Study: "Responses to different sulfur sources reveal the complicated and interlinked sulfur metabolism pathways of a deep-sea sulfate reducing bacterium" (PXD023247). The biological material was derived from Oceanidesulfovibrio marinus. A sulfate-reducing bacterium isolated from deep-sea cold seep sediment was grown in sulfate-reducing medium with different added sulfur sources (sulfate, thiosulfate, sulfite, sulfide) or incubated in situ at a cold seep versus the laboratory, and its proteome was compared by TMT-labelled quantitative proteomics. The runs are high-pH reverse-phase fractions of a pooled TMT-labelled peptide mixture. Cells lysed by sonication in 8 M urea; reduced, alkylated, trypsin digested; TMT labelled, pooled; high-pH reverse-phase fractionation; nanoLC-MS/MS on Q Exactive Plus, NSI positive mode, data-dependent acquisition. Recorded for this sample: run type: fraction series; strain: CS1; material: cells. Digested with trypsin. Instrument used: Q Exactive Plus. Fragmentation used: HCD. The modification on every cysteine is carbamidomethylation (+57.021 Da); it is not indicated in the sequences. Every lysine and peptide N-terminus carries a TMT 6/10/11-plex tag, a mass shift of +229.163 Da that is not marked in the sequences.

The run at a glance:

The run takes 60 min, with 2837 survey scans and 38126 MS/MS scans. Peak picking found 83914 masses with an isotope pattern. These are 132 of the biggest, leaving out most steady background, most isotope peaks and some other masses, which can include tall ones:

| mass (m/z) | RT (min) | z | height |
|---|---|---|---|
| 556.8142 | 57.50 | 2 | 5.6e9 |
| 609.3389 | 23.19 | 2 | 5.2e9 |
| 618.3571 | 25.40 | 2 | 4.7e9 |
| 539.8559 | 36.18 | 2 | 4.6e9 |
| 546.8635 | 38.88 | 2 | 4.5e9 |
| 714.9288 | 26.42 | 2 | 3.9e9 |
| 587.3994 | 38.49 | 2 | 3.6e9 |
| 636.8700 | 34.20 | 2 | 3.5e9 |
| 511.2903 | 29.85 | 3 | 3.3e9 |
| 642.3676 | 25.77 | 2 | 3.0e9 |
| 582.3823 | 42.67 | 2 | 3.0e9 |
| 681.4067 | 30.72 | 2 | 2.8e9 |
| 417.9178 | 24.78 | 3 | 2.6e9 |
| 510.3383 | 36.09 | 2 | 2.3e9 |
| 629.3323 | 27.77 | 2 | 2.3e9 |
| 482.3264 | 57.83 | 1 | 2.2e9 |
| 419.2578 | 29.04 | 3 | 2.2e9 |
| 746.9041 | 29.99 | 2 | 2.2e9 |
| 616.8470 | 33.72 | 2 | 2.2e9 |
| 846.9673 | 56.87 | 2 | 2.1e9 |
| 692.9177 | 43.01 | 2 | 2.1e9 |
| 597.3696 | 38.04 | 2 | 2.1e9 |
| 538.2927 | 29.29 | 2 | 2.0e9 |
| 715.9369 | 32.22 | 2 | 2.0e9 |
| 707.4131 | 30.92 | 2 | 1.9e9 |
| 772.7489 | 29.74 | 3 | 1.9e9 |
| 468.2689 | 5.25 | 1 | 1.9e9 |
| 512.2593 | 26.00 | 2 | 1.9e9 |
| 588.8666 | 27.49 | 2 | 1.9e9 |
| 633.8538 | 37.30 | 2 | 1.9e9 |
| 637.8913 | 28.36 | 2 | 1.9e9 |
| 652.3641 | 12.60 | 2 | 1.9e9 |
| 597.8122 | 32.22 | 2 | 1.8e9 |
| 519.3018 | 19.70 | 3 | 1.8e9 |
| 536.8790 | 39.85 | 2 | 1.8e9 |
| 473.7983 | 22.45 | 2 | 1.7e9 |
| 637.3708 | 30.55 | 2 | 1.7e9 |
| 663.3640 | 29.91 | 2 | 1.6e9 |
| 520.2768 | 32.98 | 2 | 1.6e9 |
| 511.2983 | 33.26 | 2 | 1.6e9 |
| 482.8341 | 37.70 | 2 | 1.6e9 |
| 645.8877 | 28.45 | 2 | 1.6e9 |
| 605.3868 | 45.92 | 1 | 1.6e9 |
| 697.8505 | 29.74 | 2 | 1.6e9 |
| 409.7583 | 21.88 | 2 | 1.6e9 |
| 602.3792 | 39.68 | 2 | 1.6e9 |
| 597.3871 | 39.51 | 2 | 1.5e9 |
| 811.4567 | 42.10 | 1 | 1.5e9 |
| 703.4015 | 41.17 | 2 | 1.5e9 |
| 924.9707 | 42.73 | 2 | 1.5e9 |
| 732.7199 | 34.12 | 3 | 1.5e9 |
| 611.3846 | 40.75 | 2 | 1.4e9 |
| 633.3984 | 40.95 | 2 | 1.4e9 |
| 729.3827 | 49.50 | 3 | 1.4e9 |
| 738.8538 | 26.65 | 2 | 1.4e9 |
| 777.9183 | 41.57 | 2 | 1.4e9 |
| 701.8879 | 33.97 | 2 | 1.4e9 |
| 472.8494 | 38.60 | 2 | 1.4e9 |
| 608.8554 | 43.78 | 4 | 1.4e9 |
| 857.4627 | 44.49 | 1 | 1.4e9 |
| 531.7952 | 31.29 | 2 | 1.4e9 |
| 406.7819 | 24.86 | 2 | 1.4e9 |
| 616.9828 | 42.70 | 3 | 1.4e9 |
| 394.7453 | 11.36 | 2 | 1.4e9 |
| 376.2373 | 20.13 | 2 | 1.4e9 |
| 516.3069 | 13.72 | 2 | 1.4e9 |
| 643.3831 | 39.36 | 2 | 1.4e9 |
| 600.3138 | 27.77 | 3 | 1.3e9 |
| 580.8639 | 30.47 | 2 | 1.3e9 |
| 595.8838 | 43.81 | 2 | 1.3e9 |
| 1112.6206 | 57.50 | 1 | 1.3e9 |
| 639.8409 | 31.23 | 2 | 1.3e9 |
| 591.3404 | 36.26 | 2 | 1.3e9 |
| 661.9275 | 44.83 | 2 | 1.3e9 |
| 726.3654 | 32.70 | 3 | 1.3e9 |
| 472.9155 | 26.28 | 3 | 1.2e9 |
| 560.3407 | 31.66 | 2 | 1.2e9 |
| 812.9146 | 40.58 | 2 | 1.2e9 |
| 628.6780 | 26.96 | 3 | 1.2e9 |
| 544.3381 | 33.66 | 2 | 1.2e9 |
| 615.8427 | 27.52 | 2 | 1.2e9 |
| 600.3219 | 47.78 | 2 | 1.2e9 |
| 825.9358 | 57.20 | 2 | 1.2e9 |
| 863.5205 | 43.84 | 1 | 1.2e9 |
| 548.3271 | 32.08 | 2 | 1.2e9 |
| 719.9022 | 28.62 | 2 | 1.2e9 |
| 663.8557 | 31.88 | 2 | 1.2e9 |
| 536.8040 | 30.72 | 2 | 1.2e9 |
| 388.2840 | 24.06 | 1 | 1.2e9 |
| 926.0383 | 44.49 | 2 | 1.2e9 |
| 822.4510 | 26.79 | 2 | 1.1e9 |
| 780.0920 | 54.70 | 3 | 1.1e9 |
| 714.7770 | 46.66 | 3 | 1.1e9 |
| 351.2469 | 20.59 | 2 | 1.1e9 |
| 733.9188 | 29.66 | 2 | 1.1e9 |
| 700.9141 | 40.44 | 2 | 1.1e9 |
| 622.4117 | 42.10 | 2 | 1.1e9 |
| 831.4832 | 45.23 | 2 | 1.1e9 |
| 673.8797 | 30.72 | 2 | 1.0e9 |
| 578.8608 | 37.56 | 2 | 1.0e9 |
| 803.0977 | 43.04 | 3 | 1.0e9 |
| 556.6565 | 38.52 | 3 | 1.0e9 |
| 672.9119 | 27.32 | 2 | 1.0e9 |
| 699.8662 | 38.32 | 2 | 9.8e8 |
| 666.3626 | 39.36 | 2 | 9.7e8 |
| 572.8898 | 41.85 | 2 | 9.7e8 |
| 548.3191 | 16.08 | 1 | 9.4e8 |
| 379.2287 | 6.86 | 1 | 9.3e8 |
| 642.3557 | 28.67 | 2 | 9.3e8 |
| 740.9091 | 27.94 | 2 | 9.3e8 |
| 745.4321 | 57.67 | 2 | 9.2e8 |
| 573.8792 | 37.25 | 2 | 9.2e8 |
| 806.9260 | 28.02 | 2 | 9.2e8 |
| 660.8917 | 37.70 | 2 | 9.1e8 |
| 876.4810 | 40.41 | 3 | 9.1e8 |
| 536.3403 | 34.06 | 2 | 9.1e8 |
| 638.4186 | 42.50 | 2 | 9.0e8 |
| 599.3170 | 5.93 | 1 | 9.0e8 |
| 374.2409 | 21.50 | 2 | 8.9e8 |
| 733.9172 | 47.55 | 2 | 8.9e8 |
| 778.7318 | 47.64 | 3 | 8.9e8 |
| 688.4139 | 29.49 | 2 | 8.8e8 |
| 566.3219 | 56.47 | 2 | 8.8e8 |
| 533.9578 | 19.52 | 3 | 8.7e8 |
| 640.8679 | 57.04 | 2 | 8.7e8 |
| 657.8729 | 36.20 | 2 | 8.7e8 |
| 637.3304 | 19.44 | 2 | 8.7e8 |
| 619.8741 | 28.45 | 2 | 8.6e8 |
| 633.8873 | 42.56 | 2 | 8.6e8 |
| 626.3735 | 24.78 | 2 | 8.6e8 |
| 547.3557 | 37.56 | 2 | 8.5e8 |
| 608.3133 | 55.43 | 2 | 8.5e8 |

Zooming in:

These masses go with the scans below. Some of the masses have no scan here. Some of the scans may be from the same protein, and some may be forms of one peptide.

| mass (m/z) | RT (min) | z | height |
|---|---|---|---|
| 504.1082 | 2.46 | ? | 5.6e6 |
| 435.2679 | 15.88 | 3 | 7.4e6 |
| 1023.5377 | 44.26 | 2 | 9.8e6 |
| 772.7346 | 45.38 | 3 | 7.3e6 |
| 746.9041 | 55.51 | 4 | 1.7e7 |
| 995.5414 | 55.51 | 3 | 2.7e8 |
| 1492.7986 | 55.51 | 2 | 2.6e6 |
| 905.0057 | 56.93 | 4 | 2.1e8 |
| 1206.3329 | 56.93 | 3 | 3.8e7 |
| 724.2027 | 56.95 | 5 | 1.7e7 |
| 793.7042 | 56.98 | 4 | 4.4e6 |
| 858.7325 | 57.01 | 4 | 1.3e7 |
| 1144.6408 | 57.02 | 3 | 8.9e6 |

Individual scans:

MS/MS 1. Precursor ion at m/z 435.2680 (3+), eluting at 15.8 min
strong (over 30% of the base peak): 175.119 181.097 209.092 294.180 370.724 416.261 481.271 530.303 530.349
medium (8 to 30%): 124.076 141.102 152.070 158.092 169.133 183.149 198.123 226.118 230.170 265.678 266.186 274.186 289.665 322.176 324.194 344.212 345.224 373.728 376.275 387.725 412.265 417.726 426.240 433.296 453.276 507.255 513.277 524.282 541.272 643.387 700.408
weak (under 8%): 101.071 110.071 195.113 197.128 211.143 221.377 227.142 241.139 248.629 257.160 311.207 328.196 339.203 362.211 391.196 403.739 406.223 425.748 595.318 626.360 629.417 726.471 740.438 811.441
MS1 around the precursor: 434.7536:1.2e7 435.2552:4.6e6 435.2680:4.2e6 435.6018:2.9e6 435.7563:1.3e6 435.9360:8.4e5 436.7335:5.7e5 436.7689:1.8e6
Putative peptide: NHPPVPGK, firm, 99%
From: DUF4198 domain-containing protein (DQK91_18590, A0A6P1ZCS2)
Ions assigned: 110.07 is imm(H) | 230.17 is tag ion | 241.14 is b2(2+) | 265.68 is y3(2+) | 289.67 is b3(2+) | 294.18 is PPV internal | 344.21 is b1 | 376.28 is y1 | 387.73 is b5(2+) | 412.27 is y6(2+) | 433.30 is y2 | 453.28 is a2 | 481.27 is b2 | 530.35 is y3 | 629.42 is y4 | 726.47 is y5

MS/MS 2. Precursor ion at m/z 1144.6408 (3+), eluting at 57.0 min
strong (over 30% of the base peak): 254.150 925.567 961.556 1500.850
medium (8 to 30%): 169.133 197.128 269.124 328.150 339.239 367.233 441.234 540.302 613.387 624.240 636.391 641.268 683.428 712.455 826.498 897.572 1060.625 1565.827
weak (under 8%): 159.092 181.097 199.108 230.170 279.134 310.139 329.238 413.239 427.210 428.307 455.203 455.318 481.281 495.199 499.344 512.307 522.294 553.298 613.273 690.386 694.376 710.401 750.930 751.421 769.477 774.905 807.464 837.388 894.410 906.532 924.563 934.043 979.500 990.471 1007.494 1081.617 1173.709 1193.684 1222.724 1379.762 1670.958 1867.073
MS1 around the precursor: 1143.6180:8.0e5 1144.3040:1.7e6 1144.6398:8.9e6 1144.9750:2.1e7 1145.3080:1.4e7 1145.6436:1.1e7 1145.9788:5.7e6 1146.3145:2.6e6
Putative peptide: VVANVGGVPGNWGEPVGLPTEIVPLDKPY, firm, 99%
From: DUF4198 domain-containing protein (DQK91_18590, A0A6P1ZCS2)
Ions assigned: 159.09 is imm(W) | 169.13 is VP-CO internal | 181.10 is PT-H2O internal | 197.13 is VP internal | 199.11 is PT internal | 230.17 is tag ion | 254.15 is GVP internal | 269.12 is PGN internal | 279.13 is y2 | 310.14 is PTE-H2O internal | 328.15 is PTE internal | 329.24 is b1 | 367.23 is PVGL internal | 428.31 is b2 | 441.23 is LPTE internal | 455.20 is PGNW internal | 455.32 is KP internal | 481.28 is y6(2+) | 499.34 is b3 | 540.30 is PTEIV internal | 613.39 is b4 | 636.39 is y3 | 641.27 is PGNWGE internal | 683.43 is PLDK internal | 712.46 is b5 | 750.93 is y11(2+) | 751.42 is y4 | 769.48 is b6 | 807.46 is y12(2+) | 826.50 is b7 | 897.57 is a8 | 925.57 is b8 | 934.04 is y15(2+) | 961.56 is y6 | 1060.63 is y7 | 1173.71 is y8 | 1193.68 is b11 | 1379.76 is b12 | 1500.85 is y11 | 1565.83 is b14 | 1670.96 is y13 | 1867.07 is y15

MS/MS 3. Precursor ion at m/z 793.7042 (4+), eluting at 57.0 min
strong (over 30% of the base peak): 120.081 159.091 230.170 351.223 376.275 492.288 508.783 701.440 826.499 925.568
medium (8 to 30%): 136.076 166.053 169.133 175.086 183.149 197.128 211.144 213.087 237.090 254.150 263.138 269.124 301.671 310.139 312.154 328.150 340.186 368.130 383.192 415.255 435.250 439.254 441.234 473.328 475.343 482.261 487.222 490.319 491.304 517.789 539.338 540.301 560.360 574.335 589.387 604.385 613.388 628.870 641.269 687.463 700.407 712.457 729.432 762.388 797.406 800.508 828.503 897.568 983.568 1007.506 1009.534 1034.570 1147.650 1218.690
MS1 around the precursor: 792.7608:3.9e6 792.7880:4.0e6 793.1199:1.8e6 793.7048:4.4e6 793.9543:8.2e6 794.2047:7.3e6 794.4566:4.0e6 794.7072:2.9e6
Compared with scan 2, this peptide measures about 260.11 Da lighter. The peaks in common include scan 2's b4, b5, b7 and b8. Moved by the same mass, divided by the ion's charge: scan 2's y3 to 376.28 (y1 here), y4 to 491.30 (y2 here), y6 to 701.44 (y4 here), y6(2+) to 351.22 (y4(2+) here), y7 to 800.51 (y5 here).
Putative peptide: VVANVGGVPGNWGEPVGLPTEIVPLDK, good, 90%
From: DUF4198 domain-containing protein (DQK91_18590, A0A6P1ZCS2)
Ions assigned: 159.09 is imm(W) | 230.17 is tag ion | 254.15 is GVP internal | 269.12 is PGN internal | 310.14 is PTE-H2O internal | 328.15 is PTE internal | 351.22 is y4(2+) | 376.28 is y1 | 383.19 is GEPV internal | 439.25 is EIVP internal | 441.23 is LPTE internal | 491.30 is y2 | 540.30 is PTEIV internal | 604.39 is y3 | 613.39 is b4 | 641.27 is PGNWGE internal | 701.44 is y4 | 712.46 is b5 | 800.51 is y5 | 826.50 is b7 | 897.57 is a8 | 925.57 is b8

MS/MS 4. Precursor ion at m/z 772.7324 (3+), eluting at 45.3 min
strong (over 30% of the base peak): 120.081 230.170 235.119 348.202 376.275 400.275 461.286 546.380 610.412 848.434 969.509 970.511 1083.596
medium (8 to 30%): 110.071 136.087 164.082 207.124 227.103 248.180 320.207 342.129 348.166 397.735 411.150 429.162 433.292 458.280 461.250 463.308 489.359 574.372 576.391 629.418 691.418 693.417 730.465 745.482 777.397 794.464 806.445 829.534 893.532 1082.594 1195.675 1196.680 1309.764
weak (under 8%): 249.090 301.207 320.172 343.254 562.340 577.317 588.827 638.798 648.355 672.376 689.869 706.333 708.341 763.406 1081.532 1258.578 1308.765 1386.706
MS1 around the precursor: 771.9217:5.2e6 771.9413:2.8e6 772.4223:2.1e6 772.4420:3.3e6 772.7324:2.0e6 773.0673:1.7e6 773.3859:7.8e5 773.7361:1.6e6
Putative peptide: EAFAEAPQ[+0.9840]DSFVTM[+15.9949]GIK, good, 90%
From: DUF4198 domain-containing protein (DQK91_18590, A0A6P1ZCS2)
Ions assigned: 120.08 is imm(F) | 230.17 is tag ion | 342.13 is PQ[+0.9840]D internal | 376.28 is y1 | 397.74 is y5(2+) | 429.16 is PQ[+0.9840]DS internal | 489.36 is y2 | 546.38 is y3 | 577.32 is b3 | 629.42 is y4-CH4SO | 648.36 is b4 | 693.42 is y4 | 730.47 is y5-CH4SO | 777.40 is b5 | 794.46 is y5 | 829.53 is y6-CH4SO | 848.43 is b6 | 893.53 is y6 | 1258.58 is b10-H2O

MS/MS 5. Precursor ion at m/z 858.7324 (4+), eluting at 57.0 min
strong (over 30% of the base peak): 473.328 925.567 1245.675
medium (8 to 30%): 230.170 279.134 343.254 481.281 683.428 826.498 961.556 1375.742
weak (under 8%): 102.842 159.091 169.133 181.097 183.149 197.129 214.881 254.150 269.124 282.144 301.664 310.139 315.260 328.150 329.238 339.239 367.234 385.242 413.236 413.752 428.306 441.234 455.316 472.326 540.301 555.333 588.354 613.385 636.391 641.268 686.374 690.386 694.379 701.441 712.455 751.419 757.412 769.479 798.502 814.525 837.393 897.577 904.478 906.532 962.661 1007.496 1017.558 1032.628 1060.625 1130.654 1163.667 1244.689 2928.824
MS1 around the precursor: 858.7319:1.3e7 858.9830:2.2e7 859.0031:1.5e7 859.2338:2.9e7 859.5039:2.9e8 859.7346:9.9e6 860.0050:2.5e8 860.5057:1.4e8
The same neutral mass as scan 2, at another charge and at about the same time. The peaks in common include scan 2's b7, b8, y2, y3, y4, y6, y6(2+) and y7.
Putative peptide: VVANVGGVPGNWGEPVGLPTEIVPLDKPY, good, 90%
From: DUF4198 domain-containing protein (DQK91_18590, A0A6P1ZCS2)
Ions assigned: 159.09 is imm(W) | 230.17 is tag ion | 254.15 is GVP internal | 269.12 is PGN internal | 279.13 is y2 | 310.14 is PTE-H2O internal | 328.15 is PTE internal | 329.24 is b1 | 367.23 is PVGL internal | 428.31 is b2 | 441.23 is LPTE internal | 481.28 is y6(2+) | 540.30 is PTEIV internal | 613.39 is b4 | 636.39 is y3 | 641.27 is PGNWGE internal | 683.43 is PLDK internal | 712.46 is b5 | 751.42 is y4 | 769.48 is b6 | 798.50 is a7 | 826.50 is b7 | 897.58 is a8 | 925.57 is b8 | 961.56 is y6 | 1060.63 is y7

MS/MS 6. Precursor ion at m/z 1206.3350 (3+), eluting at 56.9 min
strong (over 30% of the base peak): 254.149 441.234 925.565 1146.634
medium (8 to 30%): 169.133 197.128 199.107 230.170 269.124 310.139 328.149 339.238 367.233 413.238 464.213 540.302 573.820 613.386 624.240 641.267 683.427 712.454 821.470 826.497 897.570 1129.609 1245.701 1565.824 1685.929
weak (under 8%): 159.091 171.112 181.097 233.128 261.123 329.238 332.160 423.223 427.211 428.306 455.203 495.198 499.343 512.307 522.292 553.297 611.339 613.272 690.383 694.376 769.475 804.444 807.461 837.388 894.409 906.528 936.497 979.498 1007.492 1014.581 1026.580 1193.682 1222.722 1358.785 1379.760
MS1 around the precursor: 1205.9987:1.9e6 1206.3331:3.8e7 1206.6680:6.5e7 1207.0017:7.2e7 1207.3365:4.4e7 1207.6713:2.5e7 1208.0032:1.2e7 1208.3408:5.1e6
Relative to scan 2, the neutral mass is about 185.08 Da heavier. The peaks in common include scan 2's b4, b5, b6, b7, b8, b11, b12 and b14. Moved by the same mass, divided by the ion's charge: scan 2's y2 to 464.21 (y4 here), y3 to 821.47 (y5 here), y4 to 936.50 (y6 here), y6 to 1146.63 (y8 here), y6(2+) to 573.82 (y8(2+) here).
Putative peptide: VVANVGGVPGNWGEPVGLPTEIVPLDKPYAN, firm, 99%
From: DUF4198 domain-containing protein (DQK91_18590, A0A6P1ZCS2)
Ions assigned: 159.09 is imm(W) | 169.13 is VP-CO internal | 171.11 is VA internal | 181.10 is PT-H2O internal | 197.13 is VP internal | 199.11 is PT internal | 230.17 is tag ion | 233.13 is PY-CO internal | 254.15 is GVP internal | 261.12 is PY internal | 269.12 is PGN internal | 310.14 is PTE-H2O internal | 328.15 is PTE internal | 329.24 is b1 | 332.16 is PYA internal | 367.23 is PVGL internal | 428.31 is b2 | 441.23 is LPTE internal | 455.20 is PGNW internal | 464.21 is y4 | 499.34 is b3 | 540.30 is PTEIV internal | 573.82 is y8(2+) | 613.39 is b4 | 641.27 is PGNWGE internal | 683.43 is PLDK internal | 712.45 is b5 | 769.48 is b6 | 804.44 is y5-NH3 | 821.47 is y5 | 826.50 is b7 | 897.57 is a8 | 925.57 is b8 | 936.50 is y6 | 1026.58 is y17(2+) | 1129.61 is y8-NH3 | 1146.63 is y8 | 1193.68 is b11 | 1245.70 is y9 | 1358.79 is y10 | 1379.76 is b12 | 1565.82 is b14 | 1685.93 is y13

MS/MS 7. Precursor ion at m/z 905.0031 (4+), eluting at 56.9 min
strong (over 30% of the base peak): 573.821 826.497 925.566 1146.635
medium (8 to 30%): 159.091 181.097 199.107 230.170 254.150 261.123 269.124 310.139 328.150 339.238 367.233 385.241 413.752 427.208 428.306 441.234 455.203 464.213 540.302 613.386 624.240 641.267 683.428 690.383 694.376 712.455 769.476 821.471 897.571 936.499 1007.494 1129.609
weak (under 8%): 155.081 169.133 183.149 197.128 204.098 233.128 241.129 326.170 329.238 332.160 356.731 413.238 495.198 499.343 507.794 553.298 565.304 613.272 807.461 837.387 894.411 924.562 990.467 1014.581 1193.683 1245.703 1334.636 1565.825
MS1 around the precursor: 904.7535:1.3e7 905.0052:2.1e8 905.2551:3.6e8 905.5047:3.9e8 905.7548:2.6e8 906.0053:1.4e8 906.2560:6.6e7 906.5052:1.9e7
The same neutral mass as scan 6, in a different charge state and at about the same time. Recurring here: scan 6's b11, b14, y4, y5, y6, y8, y8(2+) and y9.
Putative peptide: VVANVGGVPGNWGEPVGLPTEIVPLDKPYAN, firm, 99%
From: DUF4198 domain-containing protein (DQK91_18590, A0A6P1ZCS2)
Ions assigned: 155.08 is PG internal | 159.09 is imm(W) | 169.13 is VP-CO internal | 181.10 is PT-H2O internal | 197.13 is VP internal | 199.11 is PT internal | 204.10 is y2 | 230.17 is tag ion | 233.13 is PY-CO internal | 254.15 is GVP internal | 261.12 is PY internal | 269.12 is PGN internal | 310.14 is PTE-H2O internal | 326.17 is EPV internal | 328.15 is PTE internal | 329.24 is b1 | 332.16 is PYA internal | 367.23 is PVGL internal | 428.31 is b2 | 441.23 is LPTE internal | 455.20 is PGNW internal | 464.21 is y4 | 499.34 is b3 | 540.30 is PTEIV internal | 565.30 is y8-NH3(2+) | 573.82 is y8(2+) | 613.39 is b4 | 641.27 is PGNWGE internal | 683.43 is PLDK internal | 712.46 is b5 | 769.48 is b6 | 821.47 is y5 | 826.50 is b7 | 897.57 is a8 | 925.57 is b8 | 936.50 is y6 | 1129.61 is y8-NH3 | 1146.64 is y8 | 1193.68 is b11 | 1245.70 is y9 | 1565.83 is b14

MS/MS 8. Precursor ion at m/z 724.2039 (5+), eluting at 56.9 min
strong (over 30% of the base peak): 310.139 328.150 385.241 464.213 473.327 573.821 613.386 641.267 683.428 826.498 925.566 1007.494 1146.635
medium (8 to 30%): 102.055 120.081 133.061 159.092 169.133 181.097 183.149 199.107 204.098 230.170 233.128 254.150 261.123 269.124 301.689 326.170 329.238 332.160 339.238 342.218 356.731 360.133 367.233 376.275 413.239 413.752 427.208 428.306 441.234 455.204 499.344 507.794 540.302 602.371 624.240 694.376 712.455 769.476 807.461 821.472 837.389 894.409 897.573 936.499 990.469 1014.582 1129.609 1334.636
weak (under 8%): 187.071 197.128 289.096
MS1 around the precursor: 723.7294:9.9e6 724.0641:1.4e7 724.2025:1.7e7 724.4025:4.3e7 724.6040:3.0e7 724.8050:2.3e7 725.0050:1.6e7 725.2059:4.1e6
The same neutral mass as scan 6, in a different charge state and at about the same time. The peaks in common include scan 6's b6, b7, b8, y4, y5, y6, y8 and y8(2+).
Putative peptide: VVANVGGVPGNWGEPVGLPTEIVPLDKPYAN, good, 90%
From: DUF4198 domain-containing protein (DQK91_18590, A0A6P1ZCS2)
Ions assigned: 102.06 is imm(E) | 133.06 is y1 | 159.09 is imm(W) | 169.13 is VP-CO internal | 181.10 is PT-H2O internal | 187.07 is y2-NH3 | 197.13 is VP internal | 199.11 is PT internal | 204.10 is y2 | 230.17 is tag ion | 233.13 is PY-CO internal | 254.15 is GVP internal | 261.12 is PY internal | 269.12 is PGN internal | 310.14 is PTE-H2O internal | 326.17 is EPV internal | 328.15 is PTE internal | 329.24 is b1 | 332.16 is PYA internal | 367.23 is PVGL internal | 428.31 is b2 | 441.23 is LPTE internal | 455.20 is PGNW internal | 464.21 is y4 | 499.34 is b3 | 540.30 is PTEIV internal | 573.82 is y8(2+) | 613.39 is b4 | 641.27 is PGNWGE internal | 683.43 is PLDK internal | 712.46 is b5 | 769.48 is b6 | 821.47 is y5 | 826.50 is b7 | 897.57 is a8 | 925.57 is b8 | 936.50 is y6 | 1129.61 is y8-NH3 | 1146.64 is y8

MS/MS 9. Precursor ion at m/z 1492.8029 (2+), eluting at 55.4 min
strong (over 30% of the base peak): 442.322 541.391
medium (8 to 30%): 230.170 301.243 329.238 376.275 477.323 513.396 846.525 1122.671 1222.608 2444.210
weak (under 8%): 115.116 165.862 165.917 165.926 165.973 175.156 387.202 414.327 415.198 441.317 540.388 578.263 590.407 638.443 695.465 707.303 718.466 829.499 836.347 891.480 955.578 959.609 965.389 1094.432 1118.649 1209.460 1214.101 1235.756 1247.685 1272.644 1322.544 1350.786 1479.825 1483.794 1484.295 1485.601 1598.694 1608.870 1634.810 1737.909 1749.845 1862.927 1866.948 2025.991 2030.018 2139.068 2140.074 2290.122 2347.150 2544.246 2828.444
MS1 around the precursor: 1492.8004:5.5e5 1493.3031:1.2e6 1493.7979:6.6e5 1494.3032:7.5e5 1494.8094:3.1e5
Putative peptide: VLVPGPYYEEEEDIYIQQITK, firm, 99%
From: DUF4198 domain-containing protein (DQK91_18590, A0A6P1ZCS2)
Ions assigned: 230.17 is tag ion | 301.24 is a1 | 329.24 is b1 | 376.28 is y1 | 414.33 is a2 | 415.20 is PGPY internal | 442.32 is b2 | 477.32 is y2 | 513.40 is a3 | 541.39 is b3 | 578.26 is PGPYY internal | 590.41 is y3 | 638.44 is b4 | 695.47 is b5 | 707.30 is PGPYYE internal | 718.47 is y4 | 829.50 is y5-NH3 | 846.53 is y5 | 955.58 is b7 | 959.61 is y6 | 1118.65 is b8 | 1122.67 is y7 | 1214.10 is y18-NH3(2+) | 1222.61 is y18(2+) | 1235.76 is y8 | 1247.69 is b9 | 1350.79 is y9 | 1479.83 is y10 | 1483.79 is prec-H2O(2+) | 1484.30 is prec-NH3(2+) | 1608.87 is y11 | 1634.81 is b12 | 1737.91 is y12 | 1749.85 is b13 | 1862.93 is b14 | 1866.95 is y13 | 2025.99 is b15 | 2030.02 is y14 | 2139.07 is b16 | 2140.07 is b16+i | 2290.12 is y16 | 2347.15 is y17 | 2444.21 is y18

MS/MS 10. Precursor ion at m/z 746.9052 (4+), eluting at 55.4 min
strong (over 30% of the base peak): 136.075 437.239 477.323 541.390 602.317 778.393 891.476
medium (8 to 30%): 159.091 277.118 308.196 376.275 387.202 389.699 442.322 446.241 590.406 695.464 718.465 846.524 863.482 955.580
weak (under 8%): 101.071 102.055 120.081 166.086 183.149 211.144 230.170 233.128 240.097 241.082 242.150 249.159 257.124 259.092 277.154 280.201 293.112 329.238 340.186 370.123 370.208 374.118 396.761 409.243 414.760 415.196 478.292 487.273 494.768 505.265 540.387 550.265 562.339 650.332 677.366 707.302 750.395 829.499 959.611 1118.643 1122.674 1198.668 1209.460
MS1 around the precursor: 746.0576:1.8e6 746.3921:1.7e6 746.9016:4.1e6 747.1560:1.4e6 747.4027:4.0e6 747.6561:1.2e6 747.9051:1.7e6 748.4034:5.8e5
The same neutral mass as scan 9, in a different charge state and at about the same time. Recurring here: that scan's b8, y1, y2, y3, y4, y5, y6 and y7.
Putative peptide: VLVPGPYYEEEEDIYIQQITK, firm, 99%
From: DUF4198 domain-containing protein (DQK91_18590, A0A6P1ZCS2)
Ions assigned: 101.07 is imm(Q) | 102.06 is imm(E) | 136.08 is imm(Y) | 230.17 is tag ion | 329.24 is b1 | 370.21 is IQQ internal | 374.12 is EED internal | 376.28 is y1 | 414.76 is y5-H2O(2+) | 415.20 is PGPY internal | 442.32 is b2 | 477.32 is y2 | 505.27 is DIYI internal | 541.39 is b3 | 590.41 is y3 | 695.46 is b5 | 707.30 is PGPYYE internal | 718.47 is y4 | 829.50 is y5-NH3 | 846.52 is y5 | 955.58 is b7 | 959.61 is y6 | 1118.64 is b8 | 1122.67 is y7

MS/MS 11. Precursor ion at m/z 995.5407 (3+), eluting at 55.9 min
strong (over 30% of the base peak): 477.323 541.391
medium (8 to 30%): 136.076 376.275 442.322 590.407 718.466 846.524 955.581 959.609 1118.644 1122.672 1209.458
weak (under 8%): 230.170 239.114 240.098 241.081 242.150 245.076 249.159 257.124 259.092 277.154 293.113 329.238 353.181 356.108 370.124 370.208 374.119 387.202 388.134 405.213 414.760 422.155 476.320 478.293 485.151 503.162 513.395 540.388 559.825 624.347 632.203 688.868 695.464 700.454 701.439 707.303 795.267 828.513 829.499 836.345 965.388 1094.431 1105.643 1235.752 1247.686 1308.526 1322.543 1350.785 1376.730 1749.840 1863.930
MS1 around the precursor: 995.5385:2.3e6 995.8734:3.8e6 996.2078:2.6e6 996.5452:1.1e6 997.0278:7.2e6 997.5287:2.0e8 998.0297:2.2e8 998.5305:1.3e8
The same neutral mass as scan 10, at another charge and at about the same time. The peaks in common include that scan's b8, y1, y2, y3, y4, y5, y6 and y7.
Putative peptide: VLVPGPYYEEEEDIYIQQITK, firm, 99%
From: DUF4198 domain-containing protein (DQK91_18590, A0A6P1ZCS2)
Ions assigned: 136.08 is imm(Y) | 230.17 is tag ion | 241.08 is EE-H2O internal | 242.15 is IQ internal | 245.08 is ED internal | 249.16 is IY-CO internal | 257.12 is QQ internal | 259.09 is EE internal | 277.15 is IY internal | 293.11 is YE internal | 329.24 is b1 | 356.11 is EED-H2O internal | 370.12 is EEE-H2O internal | 370.21 is IQQ internal | 374.12 is EED internal | 376.28 is y1 | 388.13 is EEE internal | 405.21 is YIQ internal | 414.76 is y5-H2O(2+) | 422.16 is YEE internal | 442.32 is b2 | 477.32 is y2 | 503.16 is EEED internal | 513.40 is a3 | 541.39 is b3 | 590.41 is y3 | 695.46 is b5 | 700.45 is y4-H2O | 701.44 is y4-NH3 | 707.30 is PGPYYE internal | 718.47 is y4 | 828.51 is y5-H2O | 829.50 is y5-NH3 | 846.52 is y5 | 955.58 is b7 | 959.61 is y6 | 1105.64 is y7-NH3 | 1118.64 is b8 | 1122.67 is y7 | 1235.75 is y8 | 1247.69 is b9 | 1350.79 is y9 | 1376.73 is b10 | 1749.84 is b13

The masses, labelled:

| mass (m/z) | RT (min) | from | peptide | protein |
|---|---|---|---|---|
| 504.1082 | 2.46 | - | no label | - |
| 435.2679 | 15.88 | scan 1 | NHPPVPGK | DUF4198 domain-containing protein (A0A6P1ZCS2) |
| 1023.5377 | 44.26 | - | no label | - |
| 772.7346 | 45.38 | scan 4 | EAFAEAPQ[+0.9840]DSFVTM[+15.9949]GIK | DUF4198 domain-containing protein (A0A6P1ZCS2) |
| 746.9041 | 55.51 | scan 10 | VLVPGPYYEEEEDIYIQQITK | DUF4198 domain-containing protein (A0A6P1ZCS2) |
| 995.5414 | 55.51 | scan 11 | VLVPGPYYEEEEDIYIQQITK | DUF4198 domain-containing protein (A0A6P1ZCS2) |
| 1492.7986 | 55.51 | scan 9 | VLVPGPYYEEEEDIYIQQITK | DUF4198 domain-containing protein (A0A6P1ZCS2) |
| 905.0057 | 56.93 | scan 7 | VVANVGGVPGNWGEPVGLPTEIVPLDKPYAN | DUF4198 domain-containing protein (A0A6P1ZCS2) |
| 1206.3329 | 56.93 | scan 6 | VVANVGGVPGNWGEPVGLPTEIVPLDKPYAN | DUF4198 domain-containing protein (A0A6P1ZCS2) |
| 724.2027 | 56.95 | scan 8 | VVANVGGVPGNWGEPVGLPTEIVPLDKPYAN | DUF4198 domain-containing protein (A0A6P1ZCS2) |
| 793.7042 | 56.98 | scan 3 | VVANVGGVPGNWGEPVGLPTEIVPLDK | DUF4198 domain-containing protein (A0A6P1ZCS2) |
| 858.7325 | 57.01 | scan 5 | VVANVGGVPGNWGEPVGLPTEIVPLDKPY | DUF4198 domain-containing protein (A0A6P1ZCS2) |
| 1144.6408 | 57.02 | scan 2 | VVANVGGVPGNWGEPVGLPTEIVPLDKPY | DUF4198 domain-containing protein (A0A6P1ZCS2) |

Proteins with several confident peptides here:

- Scans 1, 2, 3, 4, 5, 6, 7, 8, 9, 10 and 11: 6 peptides of DUF4198 domain-containing protein (DQK91_18590, A0A6P1ZCS2). These scans cover residues 116-167, 195-202 and 208-224 of its 273 residues.